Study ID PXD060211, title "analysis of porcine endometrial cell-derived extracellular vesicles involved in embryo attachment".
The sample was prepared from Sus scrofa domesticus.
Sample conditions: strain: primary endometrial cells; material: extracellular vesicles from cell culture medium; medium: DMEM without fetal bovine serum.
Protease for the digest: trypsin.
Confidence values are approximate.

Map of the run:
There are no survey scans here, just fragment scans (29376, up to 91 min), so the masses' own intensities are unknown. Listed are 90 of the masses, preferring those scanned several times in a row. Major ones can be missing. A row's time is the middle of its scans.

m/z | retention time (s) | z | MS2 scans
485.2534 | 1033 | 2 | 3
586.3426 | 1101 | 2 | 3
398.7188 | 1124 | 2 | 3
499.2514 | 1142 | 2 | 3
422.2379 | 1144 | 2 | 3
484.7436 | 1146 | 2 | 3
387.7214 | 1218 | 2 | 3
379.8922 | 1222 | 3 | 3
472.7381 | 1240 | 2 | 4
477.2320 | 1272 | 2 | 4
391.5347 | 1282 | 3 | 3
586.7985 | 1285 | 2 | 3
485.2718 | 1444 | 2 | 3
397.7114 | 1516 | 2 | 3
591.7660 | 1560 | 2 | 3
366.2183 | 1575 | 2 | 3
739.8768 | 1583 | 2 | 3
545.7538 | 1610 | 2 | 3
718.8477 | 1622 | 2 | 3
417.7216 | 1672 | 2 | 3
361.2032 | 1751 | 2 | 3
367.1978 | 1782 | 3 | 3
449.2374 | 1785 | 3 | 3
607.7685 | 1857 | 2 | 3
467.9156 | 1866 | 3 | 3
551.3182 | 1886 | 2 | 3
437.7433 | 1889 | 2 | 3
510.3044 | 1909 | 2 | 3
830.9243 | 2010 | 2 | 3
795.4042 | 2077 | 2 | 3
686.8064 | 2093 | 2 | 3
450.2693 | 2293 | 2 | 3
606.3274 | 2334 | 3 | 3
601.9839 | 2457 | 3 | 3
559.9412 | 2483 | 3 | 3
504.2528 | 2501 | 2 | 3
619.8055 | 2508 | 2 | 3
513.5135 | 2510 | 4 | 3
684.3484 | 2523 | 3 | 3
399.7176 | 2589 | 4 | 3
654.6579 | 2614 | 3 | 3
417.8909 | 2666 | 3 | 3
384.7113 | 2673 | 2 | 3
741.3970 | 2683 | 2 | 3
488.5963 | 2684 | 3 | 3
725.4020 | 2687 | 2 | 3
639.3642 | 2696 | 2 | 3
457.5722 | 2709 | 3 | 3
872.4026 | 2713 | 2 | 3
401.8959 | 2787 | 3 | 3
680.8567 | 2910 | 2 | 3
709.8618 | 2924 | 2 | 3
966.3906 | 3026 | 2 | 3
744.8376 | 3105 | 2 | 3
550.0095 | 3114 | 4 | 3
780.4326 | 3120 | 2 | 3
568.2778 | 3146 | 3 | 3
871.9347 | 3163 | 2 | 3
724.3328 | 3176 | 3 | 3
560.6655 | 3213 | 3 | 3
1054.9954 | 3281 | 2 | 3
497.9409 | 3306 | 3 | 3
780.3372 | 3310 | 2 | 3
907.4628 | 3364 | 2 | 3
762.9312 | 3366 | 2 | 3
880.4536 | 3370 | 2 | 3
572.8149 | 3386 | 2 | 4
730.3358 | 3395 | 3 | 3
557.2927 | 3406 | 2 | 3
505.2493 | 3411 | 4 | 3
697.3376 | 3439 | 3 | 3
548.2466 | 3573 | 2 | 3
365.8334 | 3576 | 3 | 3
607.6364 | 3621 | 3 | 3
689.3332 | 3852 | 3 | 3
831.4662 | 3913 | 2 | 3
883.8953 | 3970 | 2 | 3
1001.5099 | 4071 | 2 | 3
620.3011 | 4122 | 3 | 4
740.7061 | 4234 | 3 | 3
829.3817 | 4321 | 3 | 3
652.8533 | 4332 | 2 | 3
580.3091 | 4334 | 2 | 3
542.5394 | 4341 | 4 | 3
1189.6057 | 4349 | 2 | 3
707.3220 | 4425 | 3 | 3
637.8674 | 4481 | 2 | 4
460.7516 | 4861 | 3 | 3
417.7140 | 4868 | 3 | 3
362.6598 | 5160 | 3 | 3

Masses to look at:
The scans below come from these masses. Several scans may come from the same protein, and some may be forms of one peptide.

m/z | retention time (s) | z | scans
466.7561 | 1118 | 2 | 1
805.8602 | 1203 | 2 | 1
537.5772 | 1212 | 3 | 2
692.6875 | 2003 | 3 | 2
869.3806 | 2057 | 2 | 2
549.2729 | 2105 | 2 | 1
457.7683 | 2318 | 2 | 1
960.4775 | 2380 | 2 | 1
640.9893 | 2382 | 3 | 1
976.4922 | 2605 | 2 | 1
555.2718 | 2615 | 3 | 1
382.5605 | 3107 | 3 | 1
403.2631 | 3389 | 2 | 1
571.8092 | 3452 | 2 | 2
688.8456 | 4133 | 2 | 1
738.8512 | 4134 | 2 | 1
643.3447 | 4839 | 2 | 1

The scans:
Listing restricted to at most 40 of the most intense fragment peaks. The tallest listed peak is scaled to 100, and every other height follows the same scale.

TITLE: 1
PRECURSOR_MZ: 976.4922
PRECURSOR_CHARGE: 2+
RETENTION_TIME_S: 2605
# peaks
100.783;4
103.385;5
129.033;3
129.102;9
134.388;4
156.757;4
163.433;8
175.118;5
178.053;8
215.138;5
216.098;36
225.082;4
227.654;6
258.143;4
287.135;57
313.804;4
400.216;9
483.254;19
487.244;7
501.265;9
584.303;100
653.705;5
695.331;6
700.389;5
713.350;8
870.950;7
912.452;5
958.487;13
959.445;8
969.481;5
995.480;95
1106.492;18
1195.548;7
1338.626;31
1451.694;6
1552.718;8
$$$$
Labelled peaks:
129.102 → y(1)-H2O
215.138 → internal IT
216.098 → b(2)
258.143 → y(2)-H2O
287.135 → b(3)
400.216 → b(4)
483.254 → b(5)-H2O
487.244 → y(5)
501.265 → b(5)
584.303 → y(6)
695.331 → y(7)-H2O
713.350 → y(7)
995.480 → y(10)
1338.626 → y(14)
1451.694 → y(15)
Suggested sequence: TNAITLGSAQPGQEPGPGEK, probability 90%
Source protein: Ras-related protein Rab-25 (RAB25, A0A8D1TGJ8)

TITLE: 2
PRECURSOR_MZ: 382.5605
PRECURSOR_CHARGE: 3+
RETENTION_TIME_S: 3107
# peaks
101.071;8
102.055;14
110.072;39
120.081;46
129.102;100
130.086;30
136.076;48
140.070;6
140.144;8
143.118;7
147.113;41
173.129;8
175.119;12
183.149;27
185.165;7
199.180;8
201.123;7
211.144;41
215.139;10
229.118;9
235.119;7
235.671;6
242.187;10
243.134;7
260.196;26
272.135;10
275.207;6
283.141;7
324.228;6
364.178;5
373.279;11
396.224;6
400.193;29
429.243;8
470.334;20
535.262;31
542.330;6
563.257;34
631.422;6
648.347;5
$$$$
Labelled peaks:
101.071 → imm(Q)
129.102 → y(1)-H2O
130.086 → y(1)-NH3
136.076 → imm(Y)
147.113 → y(1)
235.671 → y(4)++
242.187 → y(2)-H2O
260.196 → y(2)
272.135 → b(2)
324.228 → internal LPL
373.279 → y(3)
400.193 → b(3)
470.334 → y(4)
535.262 → a(4)
563.257 → b(4)
Suggested sequence: DRQYLPLIK, probability 99%
Source protein: Fibrinogen alpha chain (A0A8D1JIP8)

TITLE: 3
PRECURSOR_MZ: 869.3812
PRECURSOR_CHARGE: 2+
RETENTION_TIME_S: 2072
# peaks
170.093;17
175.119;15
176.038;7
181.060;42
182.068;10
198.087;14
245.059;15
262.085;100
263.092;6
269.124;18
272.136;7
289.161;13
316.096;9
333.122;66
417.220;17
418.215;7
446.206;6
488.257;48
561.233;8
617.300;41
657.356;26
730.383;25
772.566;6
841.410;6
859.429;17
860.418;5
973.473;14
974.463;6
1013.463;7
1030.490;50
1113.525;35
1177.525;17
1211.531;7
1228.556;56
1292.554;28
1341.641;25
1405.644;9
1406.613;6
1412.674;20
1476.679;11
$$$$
Labelled peaks:
175.119 → y(1)
198.087 → b(2)-CH4SO
245.059 → b(2)-NH3
262.085 → b(2)
269.124 → b(3)-CH4SO
272.136 → y(2)-NH3
289.161 → y(2)
316.096 → b(3)-NH3
333.122 → b(3)
417.220 → y(3)
446.206 → b(4)
488.257 → y(4)
561.233 → b(5)
617.300 → y(5)
730.383 → y(6)
841.410 → y(7)-H2O
859.429 → y(7)
973.473 → y(8)
1013.463 → y(9)-NH3
1030.490 → y(9)
1113.525 → y(10)-CH4SO
1177.525 → y(10)
1228.556 → y(11)-CH4SO
1292.554 → y(11)
1341.641 → y(12)-CH4SO
1405.644 → y(12)
1412.674 → y(13)-CH4SO
1476.679 → y(13)
Suggested sequence: NM(+15.99)ALDM(+15.99)GNEIEAQNR, probability 99%
Source protein: Synaptosomal-associated protein (SNAP23, A0A287AHK8)

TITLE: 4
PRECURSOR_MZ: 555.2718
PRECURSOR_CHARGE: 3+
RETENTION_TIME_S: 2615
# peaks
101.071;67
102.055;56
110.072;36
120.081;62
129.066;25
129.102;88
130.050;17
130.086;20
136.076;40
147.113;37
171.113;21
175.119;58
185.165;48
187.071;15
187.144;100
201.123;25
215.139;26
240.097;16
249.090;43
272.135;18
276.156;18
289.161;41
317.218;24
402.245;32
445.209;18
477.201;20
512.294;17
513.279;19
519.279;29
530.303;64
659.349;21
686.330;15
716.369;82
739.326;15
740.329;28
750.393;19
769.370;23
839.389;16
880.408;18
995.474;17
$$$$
Labelled peaks:
101.071 → imm(Q)
102.055 → imm(E)
175.119 → y(1)
187.144 → a(2)
215.139 → b(2)
272.135 → y(2)-NH3
289.161 → y(2)
402.245 → y(3)
445.209 → b(4)-H2O
477.201 → internal TM(+15.99)LD
512.294 → y(4)-H2O
513.279 → y(4)-NH3
530.303 → y(4)
659.349 → y(5)
716.369 → y(6)
Suggested sequence: TITM(+15.99)LDEQGEQLNR, probability 99%
Source protein: Synaptosomal-associated protein (SNAP23, A0A287AHK8)

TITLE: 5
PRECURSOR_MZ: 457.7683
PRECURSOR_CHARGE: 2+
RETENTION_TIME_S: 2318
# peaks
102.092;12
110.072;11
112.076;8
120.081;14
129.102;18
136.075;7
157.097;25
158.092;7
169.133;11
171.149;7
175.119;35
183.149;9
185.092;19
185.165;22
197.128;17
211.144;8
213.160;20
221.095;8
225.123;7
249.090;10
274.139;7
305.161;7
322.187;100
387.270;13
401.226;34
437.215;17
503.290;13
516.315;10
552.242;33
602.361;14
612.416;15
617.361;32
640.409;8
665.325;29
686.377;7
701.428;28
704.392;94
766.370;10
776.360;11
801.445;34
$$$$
Labelled peaks:
158.092 → y(1)-NH3
175.119 → y(1)
183.149 → a(2)
211.144 → b(2)
387.270 → y(3)
401.226 → y(7)++
516.315 → y(4)
617.361 → y(5)
686.377 → y(6)-H2O
704.392 → y(6)
801.445 → y(7)
Suggested sequence: LPSTELVR, probability 99%
Source protein: Apolipoprotein F (A0A4X1W7I8)

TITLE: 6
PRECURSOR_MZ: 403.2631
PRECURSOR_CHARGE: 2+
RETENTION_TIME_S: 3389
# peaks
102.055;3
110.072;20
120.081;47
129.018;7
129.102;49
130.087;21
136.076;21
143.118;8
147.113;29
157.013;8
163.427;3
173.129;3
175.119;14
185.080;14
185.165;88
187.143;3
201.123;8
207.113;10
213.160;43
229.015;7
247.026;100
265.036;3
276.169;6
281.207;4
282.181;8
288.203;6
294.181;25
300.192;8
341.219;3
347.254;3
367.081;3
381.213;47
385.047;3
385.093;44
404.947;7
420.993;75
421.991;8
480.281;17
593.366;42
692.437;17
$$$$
Labelled peaks:
120.081 → imm(F)
129.102 → y(1)-H2O
130.087 → y(1)-NH3
147.113 → y(1)
185.165 → a(2)
213.160 → b(2)
276.169 → y(2)-H2O
282.181 → internal LVS-H2O
294.181 → y(2)
300.192 → internal LVS
381.213 → y(3)
480.281 → y(4)
593.366 → y(5)
692.437 → y(6)
Suggested sequence: IVLVSFK, probability 99%
Source protein: Ceramide-1-phosphate transfer protein (CPTP, A0A4X1W988)

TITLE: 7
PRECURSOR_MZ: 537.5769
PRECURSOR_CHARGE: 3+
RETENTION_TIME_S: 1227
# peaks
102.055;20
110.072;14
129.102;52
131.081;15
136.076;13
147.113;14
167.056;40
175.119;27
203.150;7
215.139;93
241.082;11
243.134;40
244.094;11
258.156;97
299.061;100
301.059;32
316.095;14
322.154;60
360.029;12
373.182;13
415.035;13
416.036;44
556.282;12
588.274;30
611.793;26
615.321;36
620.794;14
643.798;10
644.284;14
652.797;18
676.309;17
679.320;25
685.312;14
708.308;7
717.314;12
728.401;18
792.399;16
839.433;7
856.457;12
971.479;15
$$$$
Labelled peaks:
102.055 → imm(E)
175.119 → y(1)
215.139 → a(2)
243.134 → b(2)
258.156 → y(2)-CH4SO
322.154 → y(2)
373.182 → y(3)-CH4SO
615.321 → y(5)-CH4SO
679.320 → y(5)
728.401 → y(6)-CH4SO
792.399 → y(6)
856.457 → y(7)-CH4SO
Suggested sequence: IEEGM(+15.99)DQINKDM(+15.99)R, probability 90%
Source protein: Synaptosomal-associated protein (SNAP23, A0A287AHK8)

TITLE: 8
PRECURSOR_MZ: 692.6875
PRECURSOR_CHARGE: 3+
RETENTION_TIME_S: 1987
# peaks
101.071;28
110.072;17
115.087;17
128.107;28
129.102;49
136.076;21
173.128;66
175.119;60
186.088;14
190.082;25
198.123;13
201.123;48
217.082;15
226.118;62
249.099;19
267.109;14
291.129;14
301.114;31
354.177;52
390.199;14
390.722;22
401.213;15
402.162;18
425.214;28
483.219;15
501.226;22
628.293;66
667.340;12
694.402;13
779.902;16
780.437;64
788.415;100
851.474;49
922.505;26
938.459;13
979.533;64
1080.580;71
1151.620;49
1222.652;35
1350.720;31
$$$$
Labelled peaks:
101.071 → imm(Q)
136.076 → imm(Y)
173.128 → a(2)
175.119 → y(1)
186.088 → internal GQ
198.123 → internal QP-CO
201.123 → b(2)
217.082 → internal TN(+0.98)
226.118 → internal QP
301.114 → internal N(+0.98)GQ
354.177 → internal QPQ
390.722 → y(7)++
402.162 → internal TN(+0.98)GQ
425.214 → internal PQQA
483.219 → b(5)-H2O
501.226 → b(5)
667.340 → y(14)-NH3++
779.902 → y(16)-NH3++
780.437 → y(7)
788.415 → y(16)++
851.474 → y(8)
922.505 → y(9)
979.533 → y(10)
1080.580 → y(11)
1151.620 → y(12)
1222.652 → y(13)
1350.720 → y(14)
Suggested sequence: VTN(+0.98)GQPQQAATGAASGGYIKR, probability 95%
Source protein: Synaptosomal-associated protein (SNAP23, A0A287AHK8)

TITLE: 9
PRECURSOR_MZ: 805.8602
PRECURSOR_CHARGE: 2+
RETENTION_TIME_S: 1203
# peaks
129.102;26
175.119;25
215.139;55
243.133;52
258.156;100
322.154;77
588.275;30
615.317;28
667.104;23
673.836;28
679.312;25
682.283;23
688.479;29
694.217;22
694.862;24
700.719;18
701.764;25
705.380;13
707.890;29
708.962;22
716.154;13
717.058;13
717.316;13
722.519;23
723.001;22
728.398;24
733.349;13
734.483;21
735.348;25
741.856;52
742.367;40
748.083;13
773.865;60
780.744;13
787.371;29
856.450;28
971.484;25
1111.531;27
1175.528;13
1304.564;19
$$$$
Same neutral mass as scan 7, in a different charge state and at about the same time. The peaks in common include scan 7's b(2), y(1), y(2) and y(5).
Labelled peaks:
175.119 → y(1)
215.139 → a(2)
243.133 → b(2)
258.156 → y(2)-CH4SO
322.154 → y(2)
615.317 → y(5)-CH4SO
679.312 → y(5)
773.865 → p-CH4SO++
971.484 → y(8)-CH4SO
Suggested sequence: IEEGM(+15.99)DQINKDM(+15.99)R, probability 90%
Source protein: Synaptosomal-associated protein (SNAP23, A0A287AHK8)

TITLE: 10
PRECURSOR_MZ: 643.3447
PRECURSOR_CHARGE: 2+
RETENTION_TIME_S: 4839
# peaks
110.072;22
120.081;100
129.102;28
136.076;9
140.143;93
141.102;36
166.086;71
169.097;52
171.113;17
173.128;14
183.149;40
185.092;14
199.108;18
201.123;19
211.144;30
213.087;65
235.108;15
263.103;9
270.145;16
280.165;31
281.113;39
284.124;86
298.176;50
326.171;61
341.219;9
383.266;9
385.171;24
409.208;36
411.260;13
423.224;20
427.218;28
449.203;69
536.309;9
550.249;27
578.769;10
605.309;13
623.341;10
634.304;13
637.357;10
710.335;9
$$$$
Labelled peaks:
120.081 → imm(F)
166.086 → y(1)
173.128 → a(2)
201.123 → b(2)
263.103 → y(2)-H2O
270.145 → internal TPA
280.165 → b(3)-H2O
281.113 → y(2)
284.124 → internal PAD
298.176 → b(3)
326.171 → internal LPD
383.266 → a(4)
385.171 → internal TPAD
411.260 → b(4)
423.224 → internal PLPD
427.218 → internal PDIT
449.203 → y(4)
536.309 → internal PLPDI
550.249 → y(5)
623.341 → b(6)
637.357 → internal PLPDIT
Suggested sequence: ISPLPDITPADF, probability 90%
Source protein: Fibrinogen alpha chain (A0A8D1JIP8)

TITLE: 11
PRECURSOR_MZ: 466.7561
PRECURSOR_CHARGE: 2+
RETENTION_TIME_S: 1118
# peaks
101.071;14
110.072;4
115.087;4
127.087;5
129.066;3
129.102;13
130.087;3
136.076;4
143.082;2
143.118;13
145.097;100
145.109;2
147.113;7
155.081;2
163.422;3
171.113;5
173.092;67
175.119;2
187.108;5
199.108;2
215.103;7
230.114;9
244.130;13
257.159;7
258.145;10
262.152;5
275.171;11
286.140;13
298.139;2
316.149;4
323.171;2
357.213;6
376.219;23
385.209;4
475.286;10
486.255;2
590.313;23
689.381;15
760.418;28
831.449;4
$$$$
Labelled peaks:
101.071 → imm(Q)
115.087 → internal AA-CO
129.102 → y(1)-H2O
130.087 → y(1)-NH3
143.082 → internal AA
143.118 → internal AV-CO
145.097 → a(2)
147.113 → y(1)
155.081 → b(2)-H2O
171.113 → internal AV
173.092 → b(2)
187.108 → internal VD-CO
215.103 → internal VD
230.114 → internal TQ
244.130 → b(3)
257.159 → y(2)-H2O
258.145 → y(2)-NH3
275.171 → y(2)
286.140 → internal AVD
298.139 → internal DVT-H2O
316.149 → internal DVT
376.219 → y(3)
385.209 → internal AVDV
475.286 → y(4)
590.313 → y(5)
689.381 → y(6)
760.418 → y(7)
831.449 → y(8)
Suggested sequence: TAAVDVTQK, probability 99%
Source protein: Apolipoprotein F (A0A4X1W7I8)

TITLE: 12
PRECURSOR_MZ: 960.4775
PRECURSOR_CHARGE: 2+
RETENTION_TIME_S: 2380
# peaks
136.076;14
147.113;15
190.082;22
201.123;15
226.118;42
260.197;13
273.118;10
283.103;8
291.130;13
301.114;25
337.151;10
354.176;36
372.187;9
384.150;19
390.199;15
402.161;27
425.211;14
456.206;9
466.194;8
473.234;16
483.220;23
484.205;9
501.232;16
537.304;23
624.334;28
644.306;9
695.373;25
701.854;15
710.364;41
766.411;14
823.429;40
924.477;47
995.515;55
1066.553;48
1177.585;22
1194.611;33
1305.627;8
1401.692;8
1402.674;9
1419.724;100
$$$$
Relative to scan 8, the neutral mass is about 156.10 Da lighter. The peaks in common include scan 8's b(2) and b(5). Moved by the same mass: scan 8's y(7) to 624.334 (y(6) here), y(8) to 695.373 (y(7) here), y(9) to 766.411 (y(8) here), y(10) to 823.429 (y(9) here), y(11) to 924.477 (y(10) here).
Labelled peaks:
136.076 → imm(Y)
147.113 → y(1)
201.123 → b(2)
226.118 → internal QP
260.197 → y(2)
273.118 → internal ASGG
301.114 → internal N(+0.98)GQ
354.176 → internal QPQ
372.187 → internal QAAT
402.161 → internal TN(+0.98)GQ
425.211 → internal PQQA
473.234 → a(5)
483.220 → b(5)-H2O
484.205 → b(5)-NH3
501.232 → b(5)
537.304 → y(5)
624.334 → y(6)
695.373 → y(7)
701.854 → y(15)-NH3++
710.364 → y(15)++
766.411 → y(8)
823.429 → y(9)
924.477 → y(10)
995.515 → y(11)
1066.553 → y(12)
1177.585 → y(13)-NH3
1194.611 → y(13)
1419.724 → y(15)
Suggested sequence: VTN(+0.98)GQPQQAATGAASGGYIK, probability 80%; else VTNGQ(+0.98)PQQAATGAASGGYIK, probability 20%
Source protein: Synaptosomal-associated protein (SNAP23, A0A287AHK8)

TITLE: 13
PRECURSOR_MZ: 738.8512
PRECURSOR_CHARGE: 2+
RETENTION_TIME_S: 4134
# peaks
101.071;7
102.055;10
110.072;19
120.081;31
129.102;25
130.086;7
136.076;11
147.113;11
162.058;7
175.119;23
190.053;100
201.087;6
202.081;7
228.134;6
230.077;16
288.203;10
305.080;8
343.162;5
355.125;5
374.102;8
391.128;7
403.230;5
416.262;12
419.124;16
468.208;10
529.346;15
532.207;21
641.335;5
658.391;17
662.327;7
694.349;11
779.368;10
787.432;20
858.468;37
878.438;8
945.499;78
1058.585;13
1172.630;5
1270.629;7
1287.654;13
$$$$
Labelled peaks:
101.071 → imm(Q)
102.055 → imm(E)
162.058 → a(1)
175.119 → y(1)
190.053 → b(1)
201.087 → internal AE
202.081 → internal DN-CO
228.134 → internal NL
230.077 → internal DN
288.203 → y(2)
305.080 → b(2)
343.162 → internal DNL
355.125 → b(3)-CH4SO
391.128 → a(3)
416.262 → y(3)
419.124 → b(3)
468.208 → b(4)-CH4SO
529.346 → y(4)
532.207 → b(4)
658.391 → y(5)
787.432 → y(6)
858.468 → y(7)
945.499 → y(8)
1058.585 → y(9)
1172.630 → y(10)
1270.629 → y(11)-NH3
1287.654 → y(11)
Suggested sequence: (+42.01)-M(+15.99)DNLSAEELQLR, probability 99%
Source protein: Synaptosomal-associated protein (SNAP23, A0A287AHK8)

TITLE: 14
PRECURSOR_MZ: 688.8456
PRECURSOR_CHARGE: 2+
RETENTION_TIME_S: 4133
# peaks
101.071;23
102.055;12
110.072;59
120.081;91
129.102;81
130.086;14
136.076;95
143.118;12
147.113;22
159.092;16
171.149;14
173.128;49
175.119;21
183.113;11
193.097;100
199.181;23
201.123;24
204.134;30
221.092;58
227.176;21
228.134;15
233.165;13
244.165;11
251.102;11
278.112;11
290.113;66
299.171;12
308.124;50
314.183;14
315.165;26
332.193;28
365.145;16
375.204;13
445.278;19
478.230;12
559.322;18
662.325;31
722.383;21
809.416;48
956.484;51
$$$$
Labelled peaks:
101.071 → imm(Q)
120.081 → imm(F)
129.102 → y(1)-H2O
130.086 → y(1)-NH3
136.076 → imm(Y)
147.113 → y(1)
173.128 → internal SL-CO
183.113 → internal SL-H2O
193.097 → a(2)
201.123 → internal SL
204.134 → y(2)
221.092 → b(2)
228.134 → internal NL
251.102 → internal YS
278.112 → internal YN
290.113 → b(3)-H2O
299.171 → internal LQG
308.124 → b(3)
314.183 → y(3)-H2O
315.165 → y(3)-NH3
332.193 → y(3)
365.145 → internal SYN
445.278 → y(4)
478.230 → internal SYNL
559.322 → y(5)
722.383 → y(6)
809.416 → y(7)
956.484 → y(8)
Suggested sequence: GYSLFSYNLQGK, probability 99%
Source protein: Serum amyloid P-component (APCS, O19063)

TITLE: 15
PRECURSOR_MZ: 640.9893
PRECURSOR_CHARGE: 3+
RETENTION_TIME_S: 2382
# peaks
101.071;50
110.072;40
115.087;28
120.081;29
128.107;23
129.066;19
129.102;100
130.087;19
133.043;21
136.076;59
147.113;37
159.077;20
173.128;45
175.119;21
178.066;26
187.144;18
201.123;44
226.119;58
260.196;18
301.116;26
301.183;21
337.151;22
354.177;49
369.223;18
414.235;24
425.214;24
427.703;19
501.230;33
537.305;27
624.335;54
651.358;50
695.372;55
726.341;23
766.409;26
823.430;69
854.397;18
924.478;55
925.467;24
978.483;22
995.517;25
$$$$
Labelled peaks:
101.071 → imm(Q)
129.066 → internal GA
129.102 → y(1)-H2O
130.087 → y(1)-NH3
136.076 → imm(Y)
147.113 → y(1)
159.077 → internal TG
173.128 → a(2)
201.123 → b(2)
226.119 → internal QP
260.196 → y(2)
301.116 → internal N(+0.98)GQ
354.177 → internal QPQ
425.214 → internal PQQA
501.230 → b(5)
537.305 → y(5)
624.335 → y(6)
695.372 → y(7)
726.341 → b(7)
766.409 → y(8)
823.430 → y(9)
854.397 → b(8)
924.478 → y(10)
995.517 → y(11)
Suggested sequence: VTN(+0.98)GQPQQAATGAASGGYIK picked at isotope +1, probability 85%
Source protein: Synaptosomal-associated protein (SNAP23, A0A287AHK8)

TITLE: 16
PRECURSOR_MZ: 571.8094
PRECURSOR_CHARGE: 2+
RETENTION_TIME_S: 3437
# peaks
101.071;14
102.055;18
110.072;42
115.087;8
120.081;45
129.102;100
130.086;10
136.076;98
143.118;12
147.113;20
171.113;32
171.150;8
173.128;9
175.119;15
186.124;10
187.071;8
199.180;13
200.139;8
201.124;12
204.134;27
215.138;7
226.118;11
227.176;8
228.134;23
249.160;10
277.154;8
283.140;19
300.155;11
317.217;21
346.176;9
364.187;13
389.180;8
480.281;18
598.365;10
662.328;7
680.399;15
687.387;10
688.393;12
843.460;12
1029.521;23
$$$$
Labelled peaks:
102.055 → imm(E)
129.102 → y(1)-H2O
130.086 → y(1)-NH3
136.076 → imm(Y)
143.118 → a(2)
147.113 → y(1)
171.113 → b(2)
186.124 → y(2)-H2O
204.134 → y(2)
300.155 → b(3)
317.217 → y(3)
346.176 → internal YSL-H2O
364.187 → internal YSL
480.281 → y(4)
680.399 → y(6)
843.460 → y(7)
1029.521 → y(9)
Suggested sequence: IGEYSLYIGK, probability 99%
Source protein: Serum amyloid P-component (APCS, O19063)

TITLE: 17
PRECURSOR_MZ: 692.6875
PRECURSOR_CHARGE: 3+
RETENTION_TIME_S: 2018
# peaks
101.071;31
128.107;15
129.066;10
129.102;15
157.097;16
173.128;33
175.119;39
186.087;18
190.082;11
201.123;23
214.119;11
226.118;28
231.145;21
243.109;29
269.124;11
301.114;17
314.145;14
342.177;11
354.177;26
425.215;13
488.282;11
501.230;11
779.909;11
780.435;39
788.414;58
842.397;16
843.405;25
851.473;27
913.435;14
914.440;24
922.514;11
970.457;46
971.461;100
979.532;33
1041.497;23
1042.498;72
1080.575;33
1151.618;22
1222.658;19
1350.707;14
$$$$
Same precursor as scan 8. Shared peaks include scan 8's y(8), y(9), y(10), y(11), y(12), y(13), y(14) and y(16)++.
Labelled peaks:
101.071 → imm(Q)
173.128 → a(2)
175.119 → y(1)
201.123 → b(2)
301.114 → internal N(+0.98)GQ
354.177 → internal QPQ
425.215 → internal PQQA
501.230 → b(5)
779.909 → y(16)-NH3++
780.435 → y(7)
788.414 → y(16)++
851.473 → y(8)
922.514 → y(9)
979.532 → y(10)
1080.575 → y(11)
1151.618 → y(12)
1222.658 → y(13)
1350.707 → y(14)
Suggested sequence: VTN(+0.98)GQPQQAATGAASGGYIKR, probability 95%
Source protein: Synaptosomal-associated protein (SNAP23, A0A287AHK8)

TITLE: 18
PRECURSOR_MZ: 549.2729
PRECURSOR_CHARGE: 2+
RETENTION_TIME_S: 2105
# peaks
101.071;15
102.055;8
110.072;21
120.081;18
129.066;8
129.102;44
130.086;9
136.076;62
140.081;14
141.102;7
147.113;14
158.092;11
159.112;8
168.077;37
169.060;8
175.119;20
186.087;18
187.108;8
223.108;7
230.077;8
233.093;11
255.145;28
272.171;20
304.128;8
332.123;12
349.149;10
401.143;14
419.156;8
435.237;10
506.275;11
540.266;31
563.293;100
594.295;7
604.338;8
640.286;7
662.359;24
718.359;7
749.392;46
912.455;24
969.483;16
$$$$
Labelled peaks:
101.071 → a(1)
129.066 → internal GA
136.076 → imm(Y)
158.092 → a(2)
159.112 → internal SV-CO
168.077 → b(2)-H2O
169.060 → b(2)-NH3
175.119 → y(1)
186.087 → b(2)
187.108 → internal SV
255.145 → y(2)-NH3
272.171 → y(2)
332.123 → b(3)-NH3
349.149 → b(3)
419.156 → b(4)-NH3
435.237 → y(3)
506.275 → y(4)
540.266 → p-H2O++
563.293 → y(5)
662.359 → y(6)
749.392 → y(7)
912.455 → y(8)
969.483 → y(9)
Suggested sequence: QGYSVGAYPR, probability 99%
Source protein: Serum amyloid P-component (APCS, O19063)

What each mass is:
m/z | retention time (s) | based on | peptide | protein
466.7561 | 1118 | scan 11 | TAAVDVTQK | Apolipoprotein F (A0A4X1W7I8)
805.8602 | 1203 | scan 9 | IEEGM(+15.99)DQINKDM(+15.99)R | SNAP23
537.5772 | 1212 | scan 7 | IEEGM(+15.99)DQINKDM(+15.99)R | SNAP23
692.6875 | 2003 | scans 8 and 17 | VTN(+0.98)GQPQQAATGAASGGYIKR | SNAP23
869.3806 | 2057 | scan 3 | NM(+15.99)ALDM(+15.99)GNEIEAQNR | SNAP23
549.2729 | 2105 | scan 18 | QGYSVGAYPR | APCS
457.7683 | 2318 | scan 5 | LPSTELVR | Apolipoprotein F (A0A4X1W7I8)
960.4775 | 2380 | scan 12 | VTN(+0.98)GQPQQAATGAASGGYIK (site uncertain) | SNAP23
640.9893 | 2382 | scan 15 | VTN(+0.98)GQPQQAATGAASGGYIK picked at isotope +1 | SNAP23
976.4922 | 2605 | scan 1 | TNAITLGSAQPGQEPGPGEK | RAB25
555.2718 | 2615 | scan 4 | TITM(+15.99)LDEQGEQLNR | SNAP23
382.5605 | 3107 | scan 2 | DRQYLPLIK | Fibrinogen alpha chain (A0A8D1JIP8)
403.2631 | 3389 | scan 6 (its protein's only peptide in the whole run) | IVLVSFK | CPTP (rests on one peptide)
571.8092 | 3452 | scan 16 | IGEYSLYIGK | APCS
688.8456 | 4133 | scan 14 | GYSLFSYNLQGK | APCS
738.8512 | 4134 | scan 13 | (+42.01)-M(+15.99)DNLSAEELQLR | SNAP23
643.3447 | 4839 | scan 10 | ISPLPDITPADF | Fibrinogen alpha chain (A0A8D1JIP8)

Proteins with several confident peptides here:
- Scans 2 and 10: 2 peptides of Fibrinogen alpha chain (A0A8D1JIP8). These scans cover residues 218-238 of its 923 residues.
- Scans 3, 4, 7, 8, 9, 12, 13, 15 and 17: 6 peptides of Synaptosomal-associated protein (SNAP23, A0A287AHK8). These scans cover residues 1-12, 41-67, 133-153 and 179-193 of its 222 residues.
- Scans 5 and 11: 2 peptides of Apolipoprotein F (A0A4X1W7I8). These scans cover residues 234-241 and 245-253 of its 313 residues.
- Scans 14, 16 and 18: 3 peptides of Serum amyloid P-component (APCS, O19063). These scans cover residues 65-76, 87-96 and 140-149 of its 224 residues.